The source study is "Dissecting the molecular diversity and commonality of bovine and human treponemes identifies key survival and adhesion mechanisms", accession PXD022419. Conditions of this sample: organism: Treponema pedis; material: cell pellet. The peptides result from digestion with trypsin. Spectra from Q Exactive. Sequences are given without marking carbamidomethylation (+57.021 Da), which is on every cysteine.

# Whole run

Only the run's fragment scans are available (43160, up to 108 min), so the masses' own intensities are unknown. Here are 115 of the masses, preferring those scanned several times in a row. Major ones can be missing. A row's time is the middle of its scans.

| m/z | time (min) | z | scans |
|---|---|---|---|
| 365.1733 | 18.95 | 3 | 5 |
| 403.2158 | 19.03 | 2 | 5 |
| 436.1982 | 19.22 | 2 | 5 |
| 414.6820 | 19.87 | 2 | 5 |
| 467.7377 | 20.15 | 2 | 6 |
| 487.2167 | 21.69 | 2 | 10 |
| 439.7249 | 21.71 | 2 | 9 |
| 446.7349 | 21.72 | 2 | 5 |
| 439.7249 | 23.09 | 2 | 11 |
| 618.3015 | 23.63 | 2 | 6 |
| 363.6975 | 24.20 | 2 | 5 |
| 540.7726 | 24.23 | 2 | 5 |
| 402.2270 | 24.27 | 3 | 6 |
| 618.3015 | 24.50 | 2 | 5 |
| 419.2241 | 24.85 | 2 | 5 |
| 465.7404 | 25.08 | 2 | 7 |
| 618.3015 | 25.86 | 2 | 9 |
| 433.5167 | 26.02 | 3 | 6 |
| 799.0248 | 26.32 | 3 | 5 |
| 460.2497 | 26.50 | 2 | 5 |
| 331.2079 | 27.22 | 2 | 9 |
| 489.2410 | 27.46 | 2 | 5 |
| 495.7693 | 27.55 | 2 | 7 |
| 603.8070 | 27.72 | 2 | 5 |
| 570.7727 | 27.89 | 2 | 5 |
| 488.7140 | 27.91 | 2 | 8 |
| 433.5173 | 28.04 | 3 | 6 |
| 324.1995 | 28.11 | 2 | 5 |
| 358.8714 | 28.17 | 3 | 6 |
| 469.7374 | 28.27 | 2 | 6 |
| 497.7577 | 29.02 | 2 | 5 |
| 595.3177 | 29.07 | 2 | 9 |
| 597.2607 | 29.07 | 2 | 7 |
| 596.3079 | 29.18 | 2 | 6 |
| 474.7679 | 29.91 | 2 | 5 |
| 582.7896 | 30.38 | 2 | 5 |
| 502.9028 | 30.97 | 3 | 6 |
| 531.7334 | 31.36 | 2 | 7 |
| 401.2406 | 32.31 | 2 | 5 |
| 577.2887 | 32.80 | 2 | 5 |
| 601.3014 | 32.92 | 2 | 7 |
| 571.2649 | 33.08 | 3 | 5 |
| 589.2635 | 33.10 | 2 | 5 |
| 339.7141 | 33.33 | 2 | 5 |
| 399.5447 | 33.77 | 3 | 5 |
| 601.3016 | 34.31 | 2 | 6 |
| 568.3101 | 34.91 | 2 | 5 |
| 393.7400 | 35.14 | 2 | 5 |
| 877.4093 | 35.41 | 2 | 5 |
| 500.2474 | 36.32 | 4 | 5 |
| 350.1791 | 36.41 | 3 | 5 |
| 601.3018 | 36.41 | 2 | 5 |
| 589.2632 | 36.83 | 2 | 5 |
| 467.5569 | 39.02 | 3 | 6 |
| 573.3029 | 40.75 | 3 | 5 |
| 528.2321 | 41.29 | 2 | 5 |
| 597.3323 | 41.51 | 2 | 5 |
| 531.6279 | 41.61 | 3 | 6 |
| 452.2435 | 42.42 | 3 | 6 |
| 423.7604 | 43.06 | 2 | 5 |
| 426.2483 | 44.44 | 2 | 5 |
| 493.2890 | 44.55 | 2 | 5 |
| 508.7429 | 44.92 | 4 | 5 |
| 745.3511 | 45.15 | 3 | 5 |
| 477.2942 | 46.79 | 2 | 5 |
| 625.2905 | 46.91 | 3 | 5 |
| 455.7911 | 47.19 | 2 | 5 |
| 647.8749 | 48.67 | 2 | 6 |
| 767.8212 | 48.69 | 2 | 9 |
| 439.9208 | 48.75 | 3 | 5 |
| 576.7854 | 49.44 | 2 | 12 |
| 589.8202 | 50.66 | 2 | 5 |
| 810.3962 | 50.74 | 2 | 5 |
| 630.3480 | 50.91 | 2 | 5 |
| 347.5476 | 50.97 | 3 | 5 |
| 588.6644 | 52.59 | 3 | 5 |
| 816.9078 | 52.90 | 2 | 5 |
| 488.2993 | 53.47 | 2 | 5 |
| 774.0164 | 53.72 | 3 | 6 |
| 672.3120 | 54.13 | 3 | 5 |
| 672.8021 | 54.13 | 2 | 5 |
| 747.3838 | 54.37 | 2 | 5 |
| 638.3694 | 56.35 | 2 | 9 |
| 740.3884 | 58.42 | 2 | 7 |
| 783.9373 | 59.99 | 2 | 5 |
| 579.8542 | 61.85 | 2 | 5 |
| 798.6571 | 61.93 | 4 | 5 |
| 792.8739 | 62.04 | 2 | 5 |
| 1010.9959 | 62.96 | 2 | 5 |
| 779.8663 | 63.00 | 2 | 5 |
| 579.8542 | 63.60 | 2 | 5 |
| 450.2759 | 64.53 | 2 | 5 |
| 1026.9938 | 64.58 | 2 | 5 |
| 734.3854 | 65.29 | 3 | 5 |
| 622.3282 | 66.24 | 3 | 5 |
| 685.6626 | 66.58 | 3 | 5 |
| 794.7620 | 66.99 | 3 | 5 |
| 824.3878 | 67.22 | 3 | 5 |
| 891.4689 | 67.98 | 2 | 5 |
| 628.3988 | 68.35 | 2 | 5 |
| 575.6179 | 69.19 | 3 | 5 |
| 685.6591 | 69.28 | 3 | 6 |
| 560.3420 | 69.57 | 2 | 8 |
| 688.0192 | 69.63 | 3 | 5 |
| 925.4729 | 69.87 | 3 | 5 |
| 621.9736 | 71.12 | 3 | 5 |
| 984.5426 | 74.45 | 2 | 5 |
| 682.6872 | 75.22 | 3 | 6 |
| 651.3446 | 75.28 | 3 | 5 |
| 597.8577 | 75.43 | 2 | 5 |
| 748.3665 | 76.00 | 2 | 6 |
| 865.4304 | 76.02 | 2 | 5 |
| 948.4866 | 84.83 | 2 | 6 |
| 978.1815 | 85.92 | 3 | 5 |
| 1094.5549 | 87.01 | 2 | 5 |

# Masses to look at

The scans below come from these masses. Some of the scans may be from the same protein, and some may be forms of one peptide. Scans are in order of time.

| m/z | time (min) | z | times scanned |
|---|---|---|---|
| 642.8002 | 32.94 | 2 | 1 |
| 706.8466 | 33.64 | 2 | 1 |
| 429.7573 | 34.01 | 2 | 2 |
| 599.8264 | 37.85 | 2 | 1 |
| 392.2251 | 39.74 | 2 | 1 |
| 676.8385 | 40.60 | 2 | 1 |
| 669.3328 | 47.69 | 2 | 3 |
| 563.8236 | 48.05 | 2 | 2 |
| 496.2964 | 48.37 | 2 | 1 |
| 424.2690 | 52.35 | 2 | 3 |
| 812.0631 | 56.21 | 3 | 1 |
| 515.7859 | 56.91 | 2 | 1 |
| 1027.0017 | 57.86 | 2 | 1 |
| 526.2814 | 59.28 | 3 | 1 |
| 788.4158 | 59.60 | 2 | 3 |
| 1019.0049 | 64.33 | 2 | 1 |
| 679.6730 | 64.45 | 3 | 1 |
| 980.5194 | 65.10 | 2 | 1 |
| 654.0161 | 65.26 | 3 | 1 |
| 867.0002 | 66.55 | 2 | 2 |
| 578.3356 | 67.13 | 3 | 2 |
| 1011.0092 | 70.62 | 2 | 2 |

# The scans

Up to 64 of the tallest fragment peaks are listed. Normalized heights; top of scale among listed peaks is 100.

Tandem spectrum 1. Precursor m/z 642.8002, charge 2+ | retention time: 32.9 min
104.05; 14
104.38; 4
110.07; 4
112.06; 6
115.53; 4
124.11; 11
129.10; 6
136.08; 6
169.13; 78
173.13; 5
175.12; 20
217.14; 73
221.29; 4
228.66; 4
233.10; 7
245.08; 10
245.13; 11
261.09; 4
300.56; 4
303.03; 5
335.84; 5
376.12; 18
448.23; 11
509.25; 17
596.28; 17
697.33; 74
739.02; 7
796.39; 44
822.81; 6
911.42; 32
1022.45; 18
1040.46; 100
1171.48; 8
Peak assignments: 104.05 Imm-M, 136.08 Imm-Y, 175.12 y1, 217.14 a2, 233.10 internal ME-CO, 245.08 internal ED, 245.13 b2, 261.09 internal ME, 376.12 internal MED, 509.25 y4, 596.28 y5, 697.33 y6, 796.39 y7, 911.42 y8, 1022.45 y9-H2O, 1040.46 y9
Likeliest peptide: IMEDVTSGNYR
Probability correct: 0.99
Source protein: Adenylate/guanylate cyclase catalytic (TPE_0017, S5ZR62, Treponema pedis)

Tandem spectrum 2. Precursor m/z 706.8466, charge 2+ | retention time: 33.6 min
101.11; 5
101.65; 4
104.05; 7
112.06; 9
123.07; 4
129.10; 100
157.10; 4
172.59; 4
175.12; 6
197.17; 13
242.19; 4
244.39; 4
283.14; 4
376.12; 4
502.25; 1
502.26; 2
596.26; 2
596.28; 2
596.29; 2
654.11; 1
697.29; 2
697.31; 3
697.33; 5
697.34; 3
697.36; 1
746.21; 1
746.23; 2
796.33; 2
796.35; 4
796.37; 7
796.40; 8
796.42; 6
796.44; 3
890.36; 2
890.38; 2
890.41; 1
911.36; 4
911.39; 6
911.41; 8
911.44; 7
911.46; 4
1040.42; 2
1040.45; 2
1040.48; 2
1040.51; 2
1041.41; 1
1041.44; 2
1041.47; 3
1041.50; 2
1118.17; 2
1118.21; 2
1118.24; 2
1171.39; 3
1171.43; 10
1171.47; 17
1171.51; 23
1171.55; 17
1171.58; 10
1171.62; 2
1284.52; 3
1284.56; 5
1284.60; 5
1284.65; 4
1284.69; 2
Against scan 1, this peptide measures about 128.09 Da heavier. Recurring here: that scan's y1, y5, y6, y7 and y8.
Peak assignments: 101.11 a1, 104.05 Imm-M, 175.12 y1, 242.19 b2, 376.12 internal MED, 502.26 b4, 596.28 y5, 697.33 y6, 796.40 y7, 911.41 y8, 1171.51 y10, 1284.60 y11
Likeliest peptide: KIMEDVTSGNYR
Probability correct: 0.99
Source protein: Adenylate/guanylate cyclase catalytic (TPE_0017, S5ZR62, Treponema pedis)

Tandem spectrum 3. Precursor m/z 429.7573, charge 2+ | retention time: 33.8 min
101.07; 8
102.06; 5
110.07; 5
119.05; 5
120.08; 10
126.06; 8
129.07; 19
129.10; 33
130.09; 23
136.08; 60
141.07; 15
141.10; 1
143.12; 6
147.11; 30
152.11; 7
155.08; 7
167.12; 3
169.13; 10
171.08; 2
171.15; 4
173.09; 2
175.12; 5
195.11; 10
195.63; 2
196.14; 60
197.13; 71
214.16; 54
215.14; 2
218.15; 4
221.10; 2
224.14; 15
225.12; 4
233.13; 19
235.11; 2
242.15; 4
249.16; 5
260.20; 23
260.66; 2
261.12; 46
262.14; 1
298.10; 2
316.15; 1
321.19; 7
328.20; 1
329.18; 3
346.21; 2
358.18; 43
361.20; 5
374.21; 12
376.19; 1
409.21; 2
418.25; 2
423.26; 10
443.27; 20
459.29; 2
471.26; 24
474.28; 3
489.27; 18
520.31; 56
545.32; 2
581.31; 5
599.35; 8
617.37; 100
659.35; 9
Peak assignments: 101.07 a1, 129.10 y1-H2O, 130.09 y1-NH3, 136.08 Imm-Y, 147.11 y1, 167.12 internal PP-CO, 195.11 internal PP, 214.16 a2, 224.14 b2-H2O, 225.12 b2-NH3, 233.13 internal PY-CO, 242.15 b2, 260.20 y2, 260.66 y4²⁺, 261.12 internal PY, 321.19 b3-H2O, 358.18 internal PPY, 374.21 internal PYI, 418.25 b4-H2O, 423.26 y3, 471.26 internal LPPY, 520.31 y4, 581.31 b5-H2O, 617.37 y5
Likeliest peptide: QLPPYIK
Probability correct: 0.90
Source protein: Adenylate/guanylate cyclase catalytic (TPE_0017, S5ZR62, Treponema pedis)

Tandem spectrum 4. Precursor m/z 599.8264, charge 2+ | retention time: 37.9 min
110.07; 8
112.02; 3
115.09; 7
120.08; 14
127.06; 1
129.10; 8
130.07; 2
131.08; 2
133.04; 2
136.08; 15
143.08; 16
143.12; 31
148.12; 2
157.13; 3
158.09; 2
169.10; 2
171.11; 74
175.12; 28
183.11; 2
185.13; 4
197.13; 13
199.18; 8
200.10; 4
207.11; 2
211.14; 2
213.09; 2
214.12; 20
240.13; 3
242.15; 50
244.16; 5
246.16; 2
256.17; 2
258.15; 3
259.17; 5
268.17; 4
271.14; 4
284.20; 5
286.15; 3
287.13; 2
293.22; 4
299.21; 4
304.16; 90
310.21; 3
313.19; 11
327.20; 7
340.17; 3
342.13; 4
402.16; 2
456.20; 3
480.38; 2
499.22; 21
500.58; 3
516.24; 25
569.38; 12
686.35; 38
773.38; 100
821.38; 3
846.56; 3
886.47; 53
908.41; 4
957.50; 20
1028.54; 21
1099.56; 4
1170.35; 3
Peak assignments: 115.09 internal AA-CO, 143.08 internal AA, 143.12 a2, 157.13 internal AL-CO, 158.09 y1-NH3, 171.11 b2, 175.12 y1, 185.13 internal AL, 211.14 internal LP, 213.09 internal PD, 214.12 internal AAA, 240.13 internal LSG-H2O, 242.15 b3, 256.17 internal AAL, 258.15 internal LSG, 268.17 internal GLP, 286.15 y2-H2O, 287.13 y2-NH3, 304.16 y2, 313.19 b4, 327.20 internal AAAL, 342.13 internal PDE, 402.16 y3-NH3, 499.22 y4-NH3, 516.24 y4, 686.35 y6, 773.38 y7, 886.47 y8, 957.50 y9, 1028.54 y10
Likeliest peptide: VAAALSGLPDER
Probability correct: 0.99
Source protein: Adenylate/guanylate cyclase catalytic (TPE_0017, S5ZR62, Treponema pedis)

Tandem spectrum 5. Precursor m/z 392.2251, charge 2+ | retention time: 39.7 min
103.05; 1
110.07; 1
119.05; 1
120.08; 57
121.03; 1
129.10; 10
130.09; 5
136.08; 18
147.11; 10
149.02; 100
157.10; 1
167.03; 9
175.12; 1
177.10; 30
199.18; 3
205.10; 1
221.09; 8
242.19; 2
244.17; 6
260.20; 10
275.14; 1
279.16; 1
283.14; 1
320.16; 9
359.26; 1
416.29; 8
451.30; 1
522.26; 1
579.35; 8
Peak assignments: 120.08 Imm-F, 129.10 y1-H2O, 130.09 y1-NH3, 136.08 Imm-Y, 147.11 y1, 157.10 internal GV, 177.10 a2, 205.10 b2, 221.09 internal YG, 242.19 y2-H2O, 260.20 y2, 320.16 internal YGV, 359.26 y3, 416.29 y4, 579.35 y5
Likeliest peptide: GFYGVIK
Probability correct: 0.50
Competing matches: GFYGVLK, 0.50
Source protein: AAA-ATPase-like domain-containing protein (TPHV1_40173, A0A0B7H0A8, Treponema phagedenis)

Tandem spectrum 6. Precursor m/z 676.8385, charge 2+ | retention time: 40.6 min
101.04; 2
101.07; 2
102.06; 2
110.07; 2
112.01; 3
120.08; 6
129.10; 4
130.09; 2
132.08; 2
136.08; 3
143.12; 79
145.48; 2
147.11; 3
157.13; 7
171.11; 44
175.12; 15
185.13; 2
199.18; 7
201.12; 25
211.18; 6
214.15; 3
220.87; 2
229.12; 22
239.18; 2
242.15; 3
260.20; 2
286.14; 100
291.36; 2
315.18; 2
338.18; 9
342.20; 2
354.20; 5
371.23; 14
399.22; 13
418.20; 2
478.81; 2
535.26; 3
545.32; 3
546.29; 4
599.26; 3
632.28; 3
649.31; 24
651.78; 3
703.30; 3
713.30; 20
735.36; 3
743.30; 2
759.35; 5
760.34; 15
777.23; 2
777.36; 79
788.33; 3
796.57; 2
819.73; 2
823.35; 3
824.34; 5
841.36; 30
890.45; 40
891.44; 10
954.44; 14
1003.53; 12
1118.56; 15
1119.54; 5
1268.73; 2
Peak assignments: 101.07 Imm-Q, 136.08 Imm-Y, 143.12 a2, 171.11 b2, 175.12 y1, 201.12 internal ID-CO, 214.15 internal IQ-CO, 229.12 internal ID, 242.15 internal IQ, 286.14 b3, 338.18 y2, 342.20 internal IDL, 371.23 a4, 399.22 b4, 535.26 y4-CH4SO, 599.26 y4, 649.31 y5-CH4SO, 713.30 y5, 777.36 y6-CH4SO, 824.34 y6-NH3, 841.36 y6, 890.45 y7-CH4SO, 954.44 y7, 1003.53 y8-CH4SO, 1118.56 y9-CH4SO
Likeliest peptide: GIDLIQNNM(+15.99)YR
Probability correct: 0.99
Source protein: Adenylate/guanylate cyclase catalytic (TPE_0017, S5ZR62, Treponema pedis)

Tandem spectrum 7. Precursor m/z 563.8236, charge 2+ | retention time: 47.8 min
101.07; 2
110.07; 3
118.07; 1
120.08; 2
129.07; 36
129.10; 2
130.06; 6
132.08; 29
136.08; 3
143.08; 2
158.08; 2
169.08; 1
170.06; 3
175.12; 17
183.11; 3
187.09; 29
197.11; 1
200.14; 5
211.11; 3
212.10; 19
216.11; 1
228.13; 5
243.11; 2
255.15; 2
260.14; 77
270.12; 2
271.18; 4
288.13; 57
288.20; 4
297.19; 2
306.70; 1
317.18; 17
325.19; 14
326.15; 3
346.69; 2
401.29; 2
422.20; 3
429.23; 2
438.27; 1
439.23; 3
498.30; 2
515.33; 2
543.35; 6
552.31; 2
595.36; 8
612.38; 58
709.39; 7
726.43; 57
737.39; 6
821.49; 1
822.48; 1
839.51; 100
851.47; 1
Peak assignments: 175.12 y1, 200.14 internal IN-CO, 212.10 internal NP, 228.13 internal IN, 260.14 a2, 270.12 b2-H2O, 271.18 y2-NH3, 288.13 b2, 288.20 y2, 306.70 y5²⁺, 325.19 internal INP, 326.15 internal NPN, 401.29 y3, 438.27 internal PNII, 439.23 internal INPN, 498.30 y4-NH3, 515.33 y4, 595.36 y5-NH3, 612.38 y5, 709.39 y6-NH3, 726.43 y6, 822.48 y7-NH3, 839.51 y7
Likeliest peptide: TWINPNIIR
Probability correct: 0.99
Source protein: Adenylate/guanylate cyclase catalytic (TPE_0017, S5ZR62, Treponema pedis)

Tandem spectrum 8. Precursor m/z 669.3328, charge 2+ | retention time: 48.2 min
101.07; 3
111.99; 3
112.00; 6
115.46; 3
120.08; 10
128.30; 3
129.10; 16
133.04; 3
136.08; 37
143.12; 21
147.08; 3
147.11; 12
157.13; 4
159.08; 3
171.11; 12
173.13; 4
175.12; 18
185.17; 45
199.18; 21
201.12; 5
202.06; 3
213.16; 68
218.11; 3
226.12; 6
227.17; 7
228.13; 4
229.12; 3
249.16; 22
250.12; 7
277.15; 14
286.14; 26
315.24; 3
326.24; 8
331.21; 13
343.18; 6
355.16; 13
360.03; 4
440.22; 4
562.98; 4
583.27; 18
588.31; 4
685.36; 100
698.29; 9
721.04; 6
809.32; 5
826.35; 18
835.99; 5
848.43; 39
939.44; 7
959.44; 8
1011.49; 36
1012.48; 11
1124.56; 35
Relative to scan 6, this peptide measures about 15.01 Da lighter. Shared peaks include scan 6's b2, b3 and y1. Moved by the same mass: scan 6's y5 to 698.29, y6 to 826.35, y7 to 939.44.
Peak assignments: 101.07 Imm-Q, 136.08 Imm-Y, 143.12 a2, 171.11 b2, 175.12 y1, 286.14 b3, 583.27 y4, 698.29 y5, 809.32 y6-NH3, 826.35 y6, 939.44 y7
Likeliest peptide: GIDLIQN(+0.98)NMYR
Probability correct: 0.98
Source protein: Adenylate/guanylate cyclase catalytic (TPE_0017, S5ZR62, Treponema pedis)

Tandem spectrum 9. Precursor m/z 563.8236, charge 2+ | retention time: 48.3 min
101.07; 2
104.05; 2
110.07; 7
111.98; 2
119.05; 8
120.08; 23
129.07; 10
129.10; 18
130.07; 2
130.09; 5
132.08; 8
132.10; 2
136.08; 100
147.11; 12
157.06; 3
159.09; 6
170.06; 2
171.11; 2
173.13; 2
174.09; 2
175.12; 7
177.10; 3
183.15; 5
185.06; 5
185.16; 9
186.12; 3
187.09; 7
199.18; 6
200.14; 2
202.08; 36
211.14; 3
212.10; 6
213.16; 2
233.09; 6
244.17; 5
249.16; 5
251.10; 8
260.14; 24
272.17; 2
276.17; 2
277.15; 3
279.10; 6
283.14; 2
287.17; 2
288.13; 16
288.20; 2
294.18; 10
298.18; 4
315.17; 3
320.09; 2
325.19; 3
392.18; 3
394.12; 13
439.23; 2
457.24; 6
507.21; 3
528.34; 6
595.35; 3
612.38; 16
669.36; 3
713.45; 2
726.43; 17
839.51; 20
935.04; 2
Same precursor as scan 7 and at about the same time. The peaks in common include scan 7's b2, y1, y2, y5, y6 and y7.
Peak assignments: 159.09 Imm-W, 175.12 y1, 260.14 a2, 288.13 b2, 288.20 y2, 325.19 internal INP, 439.23 internal INPN, 595.35 y5-NH3, 612.38 y5, 726.43 y6, 839.51 y7
Likeliest peptide: TWINPNIIR
Probability correct: 0.99
Source protein: Adenylate/guanylate cyclase catalytic (TPE_0017, S5ZR62, Treponema pedis)

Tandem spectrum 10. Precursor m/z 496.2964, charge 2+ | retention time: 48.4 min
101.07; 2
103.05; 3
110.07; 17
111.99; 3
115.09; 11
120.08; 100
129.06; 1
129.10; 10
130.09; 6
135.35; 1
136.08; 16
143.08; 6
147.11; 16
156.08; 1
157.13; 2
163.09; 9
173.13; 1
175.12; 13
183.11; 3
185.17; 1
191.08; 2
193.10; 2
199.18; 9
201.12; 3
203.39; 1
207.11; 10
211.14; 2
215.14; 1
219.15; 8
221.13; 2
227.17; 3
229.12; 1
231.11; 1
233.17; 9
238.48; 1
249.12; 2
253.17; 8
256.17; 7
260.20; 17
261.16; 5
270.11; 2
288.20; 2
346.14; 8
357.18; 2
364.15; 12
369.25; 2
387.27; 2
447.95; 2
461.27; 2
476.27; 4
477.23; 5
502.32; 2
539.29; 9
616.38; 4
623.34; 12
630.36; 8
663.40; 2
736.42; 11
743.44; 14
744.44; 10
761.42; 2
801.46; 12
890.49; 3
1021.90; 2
Peak assignments: 115.09 a2, 120.08 Imm-F, 129.10 y1-H2O, 130.09 y1-NH3, 143.08 b2, 147.11 y1, 199.18 internal IL-CO, 201.12 internal DI-CO, 221.13 internal FT-CO, 227.17 internal IL, 229.12 internal DI, 231.11 internal FT-H2O, 233.17 internal LF-CO, 249.12 internal FT, 256.17 b3, 260.20 y2, 261.16 internal LF, 346.14 internal FTD-H2O, 364.15 internal FTD, 369.25 b4, 476.27 y4, 477.23 internal LFTD, 623.34 y5, 736.42 y6
Likeliest peptide: AAILFTDIK
Probability correct: 0.99
Source protein: Adenylate/guanylate cyclase catalytic (TPE_0017, S5ZR62, Treponema pedis)

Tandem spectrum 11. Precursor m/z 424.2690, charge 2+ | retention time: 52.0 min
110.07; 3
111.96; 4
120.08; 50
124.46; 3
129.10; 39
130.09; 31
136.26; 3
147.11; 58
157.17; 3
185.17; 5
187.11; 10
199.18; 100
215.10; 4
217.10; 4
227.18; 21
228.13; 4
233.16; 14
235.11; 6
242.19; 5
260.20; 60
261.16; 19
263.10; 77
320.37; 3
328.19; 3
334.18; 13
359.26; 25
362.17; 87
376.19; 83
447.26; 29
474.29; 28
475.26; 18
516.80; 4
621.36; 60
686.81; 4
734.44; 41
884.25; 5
Peak assignments: 120.08 Imm-F, 129.10 y1-H2O, 130.09 y1-NH3, 147.11 y1, 187.11 internal DV-CO, 199.18 a2, 215.10 internal DV, 227.18 b2, 233.16 internal LF-CO, 235.11 internal FD-CO, 242.19 y2-H2O, 260.20 y2, 261.16 internal LF, 263.10 internal FD, 328.19 internal DVI, 359.26 y3, 362.17 internal FDV, 376.19 internal LFD, 474.29 y4, 475.26 internal LFDV, 621.36 y5, 734.44 y6
Likeliest peptide: ILFDVIK
Probability correct: 0.80
Competing matches: LLFDVLK, 0.20
Source protein: Adenylate/guanylate cyclase catalytic (TPE_0017, S5ZR62, Treponema pedis)

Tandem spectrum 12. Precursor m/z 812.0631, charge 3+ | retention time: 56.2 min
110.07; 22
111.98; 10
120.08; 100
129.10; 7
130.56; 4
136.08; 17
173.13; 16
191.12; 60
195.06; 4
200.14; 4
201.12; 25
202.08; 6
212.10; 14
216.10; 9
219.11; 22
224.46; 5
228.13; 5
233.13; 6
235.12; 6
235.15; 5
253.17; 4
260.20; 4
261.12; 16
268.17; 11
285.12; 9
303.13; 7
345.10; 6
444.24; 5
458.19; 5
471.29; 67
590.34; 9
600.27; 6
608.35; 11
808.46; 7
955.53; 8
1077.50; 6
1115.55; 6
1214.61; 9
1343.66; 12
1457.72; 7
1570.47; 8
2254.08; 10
Peak assignments: 110.07 Imm-H, 120.08 Imm-F, 129.10 y1-H2O, 173.13 internal SI-CO, 191.12 a2, 200.14 internal NI-CO, 201.12 internal SI, 202.08 internal SN, 212.10 internal PN, 216.10 internal NT, 219.11 b2, 228.13 internal NI, 235.12 internal HP, 260.20 y2, 285.12 internal SNT-H2O, 303.13 internal SNT, 345.10 internal DDN, 458.19 internal LDDN, 471.29 y4, 608.35 y5, 808.46 y7, 955.53 y8, 1115.55 y9, 1343.66 y11
Likeliest peptide: AFSNTLDDNIEVCFSIHPNIK
Probability correct: 0.90
Source protein: Adenylate/guanylate cyclase catalytic (TPE_0017, S5ZR62, Treponema pedis)

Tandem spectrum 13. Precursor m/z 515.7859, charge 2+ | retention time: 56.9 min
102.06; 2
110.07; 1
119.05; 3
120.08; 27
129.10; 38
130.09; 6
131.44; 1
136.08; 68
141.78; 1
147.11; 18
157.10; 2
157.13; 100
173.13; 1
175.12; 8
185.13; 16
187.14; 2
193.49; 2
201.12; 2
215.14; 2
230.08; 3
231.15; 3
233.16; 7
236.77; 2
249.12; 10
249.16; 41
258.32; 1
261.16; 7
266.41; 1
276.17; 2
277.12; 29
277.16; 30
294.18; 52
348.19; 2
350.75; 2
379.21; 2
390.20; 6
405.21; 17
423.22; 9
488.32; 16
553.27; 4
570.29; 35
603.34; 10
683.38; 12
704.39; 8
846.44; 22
Peak assignments: 102.06 Imm-E, 120.08 Imm-F, 129.10 y1-H2O, 130.09 y1-NH3, 136.08 Imm-Y, 147.11 y1, 157.13 a2, 185.13 b2, 233.16 internal IF-CO, 249.12 internal FE-CO, 261.16 internal IF, 276.17 y2-H2O, 277.12 internal FE, 277.16 y2-NH3, 294.18 y2, 348.19 b3, 390.20 internal IFE, 405.21 y3-H2O, 423.22 y3, 553.27 y4-NH3, 570.29 y4, 683.38 y5, 846.44 y6
Likeliest peptide: AIYIFEFK
Probability correct: 0.50
Competing matches: AIYLFEFK, 0.50
Source protein: AAA-ATPase-like domain-containing protein (TPHV1_40173, A0A0B7H0A8, Treponema phagedenis)

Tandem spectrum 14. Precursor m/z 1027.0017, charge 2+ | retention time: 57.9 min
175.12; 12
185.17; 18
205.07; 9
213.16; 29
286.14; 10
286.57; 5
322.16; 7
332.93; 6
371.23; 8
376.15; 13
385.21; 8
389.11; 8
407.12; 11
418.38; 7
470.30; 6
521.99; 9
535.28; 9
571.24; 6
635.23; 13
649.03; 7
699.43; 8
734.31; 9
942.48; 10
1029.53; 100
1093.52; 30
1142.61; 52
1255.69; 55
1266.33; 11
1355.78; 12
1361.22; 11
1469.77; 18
Peak assignments: 175.12 y1, 322.16 y2, 376.15 b3, 635.23 b6, 734.31 b7, 942.48 b9-H2O, 1029.53 y9-CH4SO, 1093.52 y9
Likeliest peptide: DLM(+15.99)GSDVLISDQSLQIM(+15.99)R
Probability correct: 0.90
Source protein: Adenylate/guanylate cyclase catalytic (TPE_0017, S5ZR62, Treponema pedis)

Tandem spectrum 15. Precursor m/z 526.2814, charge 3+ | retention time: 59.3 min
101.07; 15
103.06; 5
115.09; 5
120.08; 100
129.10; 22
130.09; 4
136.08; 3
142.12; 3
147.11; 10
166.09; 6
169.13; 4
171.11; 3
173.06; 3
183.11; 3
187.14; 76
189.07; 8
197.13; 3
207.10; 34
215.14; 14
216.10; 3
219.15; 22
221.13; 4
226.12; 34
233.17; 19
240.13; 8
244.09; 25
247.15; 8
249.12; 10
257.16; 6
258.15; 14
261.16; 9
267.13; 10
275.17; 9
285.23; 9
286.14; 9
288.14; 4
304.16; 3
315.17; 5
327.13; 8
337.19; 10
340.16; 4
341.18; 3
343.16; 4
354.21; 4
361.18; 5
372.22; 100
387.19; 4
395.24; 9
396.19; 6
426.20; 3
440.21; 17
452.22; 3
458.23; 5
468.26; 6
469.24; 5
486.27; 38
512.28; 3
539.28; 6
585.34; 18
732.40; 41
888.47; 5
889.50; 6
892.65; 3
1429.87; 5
Peak assignments: 101.07 Imm-Q, 120.08 Imm-F, 129.10 y1-H2O, 130.09 y1-NH3, 147.11 y1, 171.11 internal IG, 173.06 internal GD, 187.14 a2, 189.07 internal MG, 197.13 b2-H2O, 215.14 b2, 219.15 internal VF-CO, 226.12 internal PQ, 244.09 internal GDA, 247.15 internal VF, 257.16 y2-H2O, 258.15 y2-NH3, 275.17 y2, 286.14 internal IGD, 288.14 internal VMG, 304.16 internal GVF, 340.16 internal NPQ, 343.16 internal GDAV, 354.21 y3-H2O, 372.22 y3, 387.19 b4, 440.21 b5-H2O, 458.23 b5, 468.26 y4-H2O, 469.24 y4-NH3, 486.27 y4, 539.28 b6-H2O, 585.34 y5, 732.40 y6
Likeliest peptide: TIGDAVMGVFVNPQK via the M+1 peak
Probability correct: 0.99
Source protein: Adenylate/guanylate cyclase catalytic (TPE_0017, S5ZR62, Treponema pedis)

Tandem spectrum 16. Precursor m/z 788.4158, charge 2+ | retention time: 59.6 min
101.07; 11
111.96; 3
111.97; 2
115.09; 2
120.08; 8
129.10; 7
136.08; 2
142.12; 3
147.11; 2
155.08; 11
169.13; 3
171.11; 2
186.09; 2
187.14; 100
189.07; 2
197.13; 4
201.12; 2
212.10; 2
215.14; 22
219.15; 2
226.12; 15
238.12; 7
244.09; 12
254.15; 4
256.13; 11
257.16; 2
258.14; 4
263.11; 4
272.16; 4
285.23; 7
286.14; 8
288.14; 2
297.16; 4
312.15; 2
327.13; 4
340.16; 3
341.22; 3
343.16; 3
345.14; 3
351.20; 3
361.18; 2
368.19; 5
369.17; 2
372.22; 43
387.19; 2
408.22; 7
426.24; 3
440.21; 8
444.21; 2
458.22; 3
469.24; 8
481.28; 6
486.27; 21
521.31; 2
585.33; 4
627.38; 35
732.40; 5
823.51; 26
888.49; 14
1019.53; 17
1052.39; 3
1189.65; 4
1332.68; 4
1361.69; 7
Peak assignments: 101.07 Imm-Q, 120.08 Imm-F, 129.10 y1-H2O, 147.11 y1, 171.11 internal IG, 187.14 a2, 189.07 internal MG, 197.13 b2-H2O, 212.10 internal NP, 215.14 b2, 226.12 internal PQ, 244.09 internal GDA, 254.15 b3-H2O, 258.14 y2-NH3, 272.16 b3, 286.14 internal IGD, 288.14 internal VMG, 340.16 internal NPQ, 343.16 internal GDAV, 361.18 internal FVN, 369.17 b4-H2O, 372.22 y3, 387.19 b4, 440.21 b5-H2O, 458.22 b5, 469.24 y4-NH3, 486.27 y4, 585.33 y5, 732.40 y6, 888.49 y8, 1019.53 y9, 1189.65 y11, 1361.69 y13
Likeliest peptide: TIGDAVMGVFVNPQK
Probability correct: 0.99
Source protein: Adenylate/guanylate cyclase catalytic (TPE_0017, S5ZR62, Treponema pedis)

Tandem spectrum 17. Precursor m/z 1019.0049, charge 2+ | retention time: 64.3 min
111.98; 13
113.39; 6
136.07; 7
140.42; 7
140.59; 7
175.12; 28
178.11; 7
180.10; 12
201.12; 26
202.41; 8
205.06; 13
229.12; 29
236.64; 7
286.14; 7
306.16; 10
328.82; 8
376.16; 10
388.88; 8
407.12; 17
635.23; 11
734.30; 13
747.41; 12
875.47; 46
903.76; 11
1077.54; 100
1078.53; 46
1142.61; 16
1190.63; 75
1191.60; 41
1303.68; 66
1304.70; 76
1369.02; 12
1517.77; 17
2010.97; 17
Compared with scan 14, this peptide measures about 15.99 Da lighter. Shared peaks include scan 14's b3, b6, b7 and y1. Moved by the same mass: that scan's y2 to 306.16, y9 to 1077.54.
Peak assignments: 175.12 y1, 201.12 a2, 205.06 internal M(+15.99)G, 229.12 b2, 306.16 y2, 376.16 b3, 407.12 internal M(+15.99)GSD, 635.23 b6, 734.30 b7, 747.41 y6, 875.47 y7, 1077.54 y9, 1190.63 y10, 1303.68 y11, 1304.70 y11 isotope, 1517.77 y13
Likeliest peptide: DLM(+15.99)GSDVLISDQSLQIMR
Probability correct: 0.99
Source protein: Adenylate/guanylate cyclase catalytic (TPE_0017, S5ZR62, Treponema pedis)

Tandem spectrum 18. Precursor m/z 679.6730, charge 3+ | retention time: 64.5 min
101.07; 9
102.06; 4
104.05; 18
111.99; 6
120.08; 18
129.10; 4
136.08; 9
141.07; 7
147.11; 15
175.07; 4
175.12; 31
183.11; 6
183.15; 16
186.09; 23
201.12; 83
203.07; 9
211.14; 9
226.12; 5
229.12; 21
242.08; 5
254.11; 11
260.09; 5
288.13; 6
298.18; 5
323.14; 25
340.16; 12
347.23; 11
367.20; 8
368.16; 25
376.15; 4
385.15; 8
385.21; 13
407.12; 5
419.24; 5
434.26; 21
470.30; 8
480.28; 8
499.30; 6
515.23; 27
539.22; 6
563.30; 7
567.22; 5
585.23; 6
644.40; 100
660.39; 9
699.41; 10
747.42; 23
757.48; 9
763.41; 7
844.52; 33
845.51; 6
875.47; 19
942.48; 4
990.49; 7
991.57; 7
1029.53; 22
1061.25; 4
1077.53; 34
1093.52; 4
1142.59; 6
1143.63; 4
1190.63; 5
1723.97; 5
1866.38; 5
Same neutral mass as scan 17, at another charge and at about the same time. The peaks in common include that scan's b2, b3, y1, y6, y7, y9 and y10.
Peak assignments: 101.07 Imm-Q, 104.05 Imm-M, 175.12 y1, 201.12 a2, 229.12 b2, 242.08 internal GSD-H2O, 260.09 internal GSD, 376.15 b3, 407.12 internal M(+15.99)GSD, 419.24 y3, 660.39 y5, 747.42 y6, 875.47 y7, 990.49 y8, 1077.53 y9, 1190.63 y10
Likeliest peptide: DLM(+15.99)GSDVLISDQSLQIMR
Probability correct: 0.99
Source protein: Adenylate/guanylate cyclase catalytic (TPE_0017, S5ZR62, Treponema pedis)

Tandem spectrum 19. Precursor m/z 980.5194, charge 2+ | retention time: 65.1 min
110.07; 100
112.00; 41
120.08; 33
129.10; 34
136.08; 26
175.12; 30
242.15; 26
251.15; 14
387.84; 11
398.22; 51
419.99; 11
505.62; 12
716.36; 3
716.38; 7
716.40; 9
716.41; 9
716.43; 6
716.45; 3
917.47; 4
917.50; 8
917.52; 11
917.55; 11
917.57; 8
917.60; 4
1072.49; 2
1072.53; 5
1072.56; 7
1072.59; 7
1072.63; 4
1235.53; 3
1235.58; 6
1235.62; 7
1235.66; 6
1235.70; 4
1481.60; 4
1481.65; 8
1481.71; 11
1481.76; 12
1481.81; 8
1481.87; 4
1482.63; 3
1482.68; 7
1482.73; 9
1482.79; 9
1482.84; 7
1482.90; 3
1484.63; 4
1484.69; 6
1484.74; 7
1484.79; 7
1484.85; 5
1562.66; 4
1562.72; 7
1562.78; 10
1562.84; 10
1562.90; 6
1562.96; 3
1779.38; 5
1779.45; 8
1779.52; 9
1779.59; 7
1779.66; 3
Peak assignments: 110.07 Imm-H, 120.08 Imm-F, 136.08 Imm-Y, 175.12 y1, 242.15 internal GLA, 398.22 b3, 716.36 y13-H2O²⁺, 716.41 y6, 1072.56 y10, 1235.62 y11, 1562.84 y14
Likeliest peptide: LFHIDVYGLADNLNLSR
Probability correct: 0.90
Source protein: Adenylate/guanylate cyclase catalytic (TPE_0017, S5ZR62, Treponema pedis)

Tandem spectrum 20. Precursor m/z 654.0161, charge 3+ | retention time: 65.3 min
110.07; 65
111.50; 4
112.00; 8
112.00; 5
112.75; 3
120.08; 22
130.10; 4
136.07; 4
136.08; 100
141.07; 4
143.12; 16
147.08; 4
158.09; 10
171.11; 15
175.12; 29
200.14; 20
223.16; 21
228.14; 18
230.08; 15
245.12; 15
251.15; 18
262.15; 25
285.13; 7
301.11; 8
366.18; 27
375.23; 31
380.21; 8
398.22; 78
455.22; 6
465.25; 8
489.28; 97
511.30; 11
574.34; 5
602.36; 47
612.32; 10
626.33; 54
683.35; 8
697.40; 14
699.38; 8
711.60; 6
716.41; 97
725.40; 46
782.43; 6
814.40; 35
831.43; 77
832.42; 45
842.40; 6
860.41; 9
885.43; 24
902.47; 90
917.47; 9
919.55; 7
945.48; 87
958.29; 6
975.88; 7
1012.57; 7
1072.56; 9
Same neutral mass as scan 19, at another charge and at about the same time. The peaks in common include that scan's b3, y1, y6 and y10.
Peak assignments: 110.07 Imm-H, 120.08 Imm-F, 136.08 Imm-Y, 143.12 internal GL-CO, 158.09 y1-NH3, 171.11 internal GL, 175.12 y1, 200.14 internal NL-CO, 223.16 internal HI-CO, 228.14 internal NL, 230.08 internal DN, 245.12 y2-NH3, 251.15 internal HI, 262.15 y2, 285.13 internal FH, 301.11 internal ADN, 366.18 internal HID, 375.23 y3, 380.21 b3-H2O, 398.22 b3, 465.25 internal HIDV, 489.28 y4, 511.30 b4, 602.36 y5, 626.33 b5, 699.38 y6-NH3, 716.41 y6, 725.40 b6, 814.40 y7-NH3, 831.43 y7, 885.43 y8-NH3, 902.47 y8, 945.48 b8, 1072.56 y10
Likeliest peptide: LFHIDVYGLADNLNLSR
Probability correct: 0.99
Source protein: Adenylate/guanylate cyclase catalytic (TPE_0017, S5ZR62, Treponema pedis)

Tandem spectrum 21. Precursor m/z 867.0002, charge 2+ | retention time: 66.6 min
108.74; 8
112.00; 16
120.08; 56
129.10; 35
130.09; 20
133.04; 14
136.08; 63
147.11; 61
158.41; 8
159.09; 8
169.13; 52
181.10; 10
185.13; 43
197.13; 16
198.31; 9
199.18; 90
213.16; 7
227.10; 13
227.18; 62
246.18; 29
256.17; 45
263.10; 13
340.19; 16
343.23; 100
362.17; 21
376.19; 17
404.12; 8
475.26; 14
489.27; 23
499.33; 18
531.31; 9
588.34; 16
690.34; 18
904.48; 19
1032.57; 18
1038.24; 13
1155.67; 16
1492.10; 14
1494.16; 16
Peak assignments: 120.08 Imm-F, 129.10 y1-H2O, 130.09 y1-NH3, 147.11 y1, 169.13 internal VP-CO, 197.13 internal VP, 199.18 a2, 213.16 internal VI, 227.18 b2, 246.18 y2, 263.10 internal FD, 343.23 y3, 362.17 internal FDV, 376.19 internal LFD, 475.26 internal LFDV, 489.27 b4, 499.33 y5, 588.34 b5, 904.48 y8, 1032.57 y9
Likeliest peptide: ILFDVIKEFEGVPVK
Probability correct: 0.99
Source protein: Adenylate/guanylate cyclase catalytic (TPE_0017, S5ZR62, Treponema pedis)

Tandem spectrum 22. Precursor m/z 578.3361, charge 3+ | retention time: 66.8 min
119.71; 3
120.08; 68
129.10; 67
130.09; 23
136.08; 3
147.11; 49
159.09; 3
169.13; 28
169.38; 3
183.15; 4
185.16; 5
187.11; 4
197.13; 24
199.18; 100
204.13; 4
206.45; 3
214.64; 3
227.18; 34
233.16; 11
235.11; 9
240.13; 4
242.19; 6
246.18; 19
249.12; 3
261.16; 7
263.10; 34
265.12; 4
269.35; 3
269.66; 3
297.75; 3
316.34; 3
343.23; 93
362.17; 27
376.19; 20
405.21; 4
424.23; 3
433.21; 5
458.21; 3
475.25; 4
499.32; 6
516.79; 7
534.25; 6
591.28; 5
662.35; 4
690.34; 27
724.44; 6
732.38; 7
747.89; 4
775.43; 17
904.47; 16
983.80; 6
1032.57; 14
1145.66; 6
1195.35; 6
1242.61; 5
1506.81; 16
Same neutral mass as scan 21, at another charge and at about the same time. Recurring here: scan 21's b2, y1, y2, y3, y5, y8 and y9.
Peak assignments: 120.08 Imm-F, 129.10 y1-H2O, 130.09 y1-NH3, 147.11 y1, 169.13 internal VP-CO, 197.13 internal VP, 199.18 a2, 227.18 b2, 233.16 internal LF-CO, 235.11 internal FD-CO, 242.19 internal IK, 246.18 y2, 261.16 internal LF, 263.10 internal FD, 343.23 y3, 362.17 internal FDV, 376.19 internal LFD, 405.21 internal KEF, 433.21 internal FEGV, 475.25 internal LFDV, 499.32 y5, 516.79 y9²⁺, 534.25 internal KEFE, 775.43 y7, 904.47 y8, 1032.57 y9, 1145.66 y10, 1506.81 y13
Likeliest peptide: ILFDVIKEFEGVPVK
Probability correct: 0.99
Source protein: Adenylate/guanylate cyclase catalytic (TPE_0017, S5ZR62, Treponema pedis)

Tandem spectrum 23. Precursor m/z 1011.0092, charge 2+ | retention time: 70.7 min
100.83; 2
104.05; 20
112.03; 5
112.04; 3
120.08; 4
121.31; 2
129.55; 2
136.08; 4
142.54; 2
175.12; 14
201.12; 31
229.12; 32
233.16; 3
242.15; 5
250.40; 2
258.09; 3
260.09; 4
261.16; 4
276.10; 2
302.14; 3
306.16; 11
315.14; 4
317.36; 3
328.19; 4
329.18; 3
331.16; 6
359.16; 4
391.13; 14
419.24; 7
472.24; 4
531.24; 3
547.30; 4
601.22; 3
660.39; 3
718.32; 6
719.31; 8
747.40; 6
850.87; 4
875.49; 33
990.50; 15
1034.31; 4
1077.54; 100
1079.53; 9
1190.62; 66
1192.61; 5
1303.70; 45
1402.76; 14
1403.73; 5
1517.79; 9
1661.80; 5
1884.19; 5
Against scan 17, this peptide measures about 15.99 Da lighter. Shared peaks include scan 17's y1, y2, y6, y7, y9, y10, y11 and y13. Moved by the same mass: scan 17's b7 to 718.32.
Peak assignments: 104.05 Imm-M, 175.12 y1, 201.12 a2, 229.12 b2, 242.15 internal LQ, 258.09 internal MGS-H2O, 260.09 internal GSD, 276.10 internal MGS, 302.14 internal SDV, 306.16 y2, 329.18 internal QSL, 359.16 internal GSDV, 391.13 internal MGSD, 419.24 y3, 547.30 y4, 601.22 b6-H2O, 660.39 y5, 718.32 b7, 747.40 y6, 875.49 y7, 990.50 y8, 1077.54 y9, 1190.62 y10, 1303.70 y11, 1402.76 y12, 1517.79 y13
Likeliest peptide: DLMGSDVLISDQSLQIMR
Probability correct: 0.99
Source protein: Adenylate/guanylate cyclase catalytic (TPE_0017, S5ZR62, Treponema pedis)

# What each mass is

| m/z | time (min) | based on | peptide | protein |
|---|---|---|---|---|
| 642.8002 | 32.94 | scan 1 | IMEDVTSGNYR | Adenylate/guanylate cyclase catalytic (S5ZR62) |
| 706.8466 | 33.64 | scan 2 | KIMEDVTSGNYR | Adenylate/guanylate cyclase catalytic (S5ZR62) |
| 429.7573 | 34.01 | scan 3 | QLPPYIK | Adenylate/guanylate cyclase catalytic (S5ZR62) |
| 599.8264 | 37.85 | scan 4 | VAAALSGLPDER | Adenylate/guanylate cyclase catalytic (S5ZR62) |
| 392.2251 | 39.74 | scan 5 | GFYGVIK (I or L uncertain) | AAA-ATPase-like domain-containing protein (A0A0B7H0A8) |
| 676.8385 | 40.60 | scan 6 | GIDLIQNNM(+15.99)YR | Adenylate/guanylate cyclase catalytic (S5ZR62) |
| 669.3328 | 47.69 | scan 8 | GIDLIQN(+0.98)NMYR | Adenylate/guanylate cyclase catalytic (S5ZR62) |
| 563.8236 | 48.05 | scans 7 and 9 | TWINPNIIR | Adenylate/guanylate cyclase catalytic (S5ZR62) |
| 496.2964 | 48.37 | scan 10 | AAILFTDIK | Adenylate/guanylate cyclase catalytic (S5ZR62) |
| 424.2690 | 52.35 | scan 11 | ILFDVIK (I or L uncertain) | Adenylate/guanylate cyclase catalytic (S5ZR62) |
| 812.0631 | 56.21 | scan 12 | AFSNTLDDNIEVCFSIHPNIK | Adenylate/guanylate cyclase catalytic (S5ZR62) |
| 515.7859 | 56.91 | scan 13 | AIYIFEFK (I or L uncertain) | AAA-ATPase-like domain-containing protein (A0A0B7H0A8) |
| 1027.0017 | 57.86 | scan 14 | DLM(+15.99)GSDVLISDQSLQIM(+15.99)R | Adenylate/guanylate cyclase catalytic (S5ZR62) |
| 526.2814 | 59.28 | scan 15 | TIGDAVMGVFVNPQK via the M+1 peak | Adenylate/guanylate cyclase catalytic (S5ZR62) |
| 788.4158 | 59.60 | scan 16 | TIGDAVMGVFVNPQK | Adenylate/guanylate cyclase catalytic (S5ZR62) |
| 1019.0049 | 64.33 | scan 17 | DLM(+15.99)GSDVLISDQSLQIMR | Adenylate/guanylate cyclase catalytic (S5ZR62) |
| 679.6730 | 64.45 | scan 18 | DLM(+15.99)GSDVLISDQSLQIMR | Adenylate/guanylate cyclase catalytic (S5ZR62) |
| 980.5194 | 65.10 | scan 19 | LFHIDVYGLADNLNLSR | Adenylate/guanylate cyclase catalytic (S5ZR62) |
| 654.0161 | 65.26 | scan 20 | LFHIDVYGLADNLNLSR | Adenylate/guanylate cyclase catalytic (S5ZR62) |
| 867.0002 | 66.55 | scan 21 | ILFDVIKEFEGVPVK | Adenylate/guanylate cyclase catalytic (S5ZR62) |
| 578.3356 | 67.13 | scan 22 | ILFDVIKEFEGVPVK | Adenylate/guanylate cyclase catalytic (S5ZR62) |
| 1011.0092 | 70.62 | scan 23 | DLMGSDVLISDQSLQIMR | Adenylate/guanylate cyclase catalytic (S5ZR62) |

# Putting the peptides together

- Scans 1, 2, 3, 4, 6, 7, 8, 9, 10, 11, 12, 14, 15, 16, 17, 18, 19, 20, 21, 22 and 23: 13 peptides of Adenylate/guanylate cyclase catalytic (TPE_0017, S5ZR62, Treponema pedis). These scans cover residues 17-45, 97-124, 130-188 and 212-241 of its 353 residues.
- Scans 5 and 13: 2 peptides of AAA-ATPase-like domain-containing protein (TPHV1_40173, A0A0B7H0A8, Treponema phagedenis). These scans cover residues 209-215 and 502-509 of its 564 residues.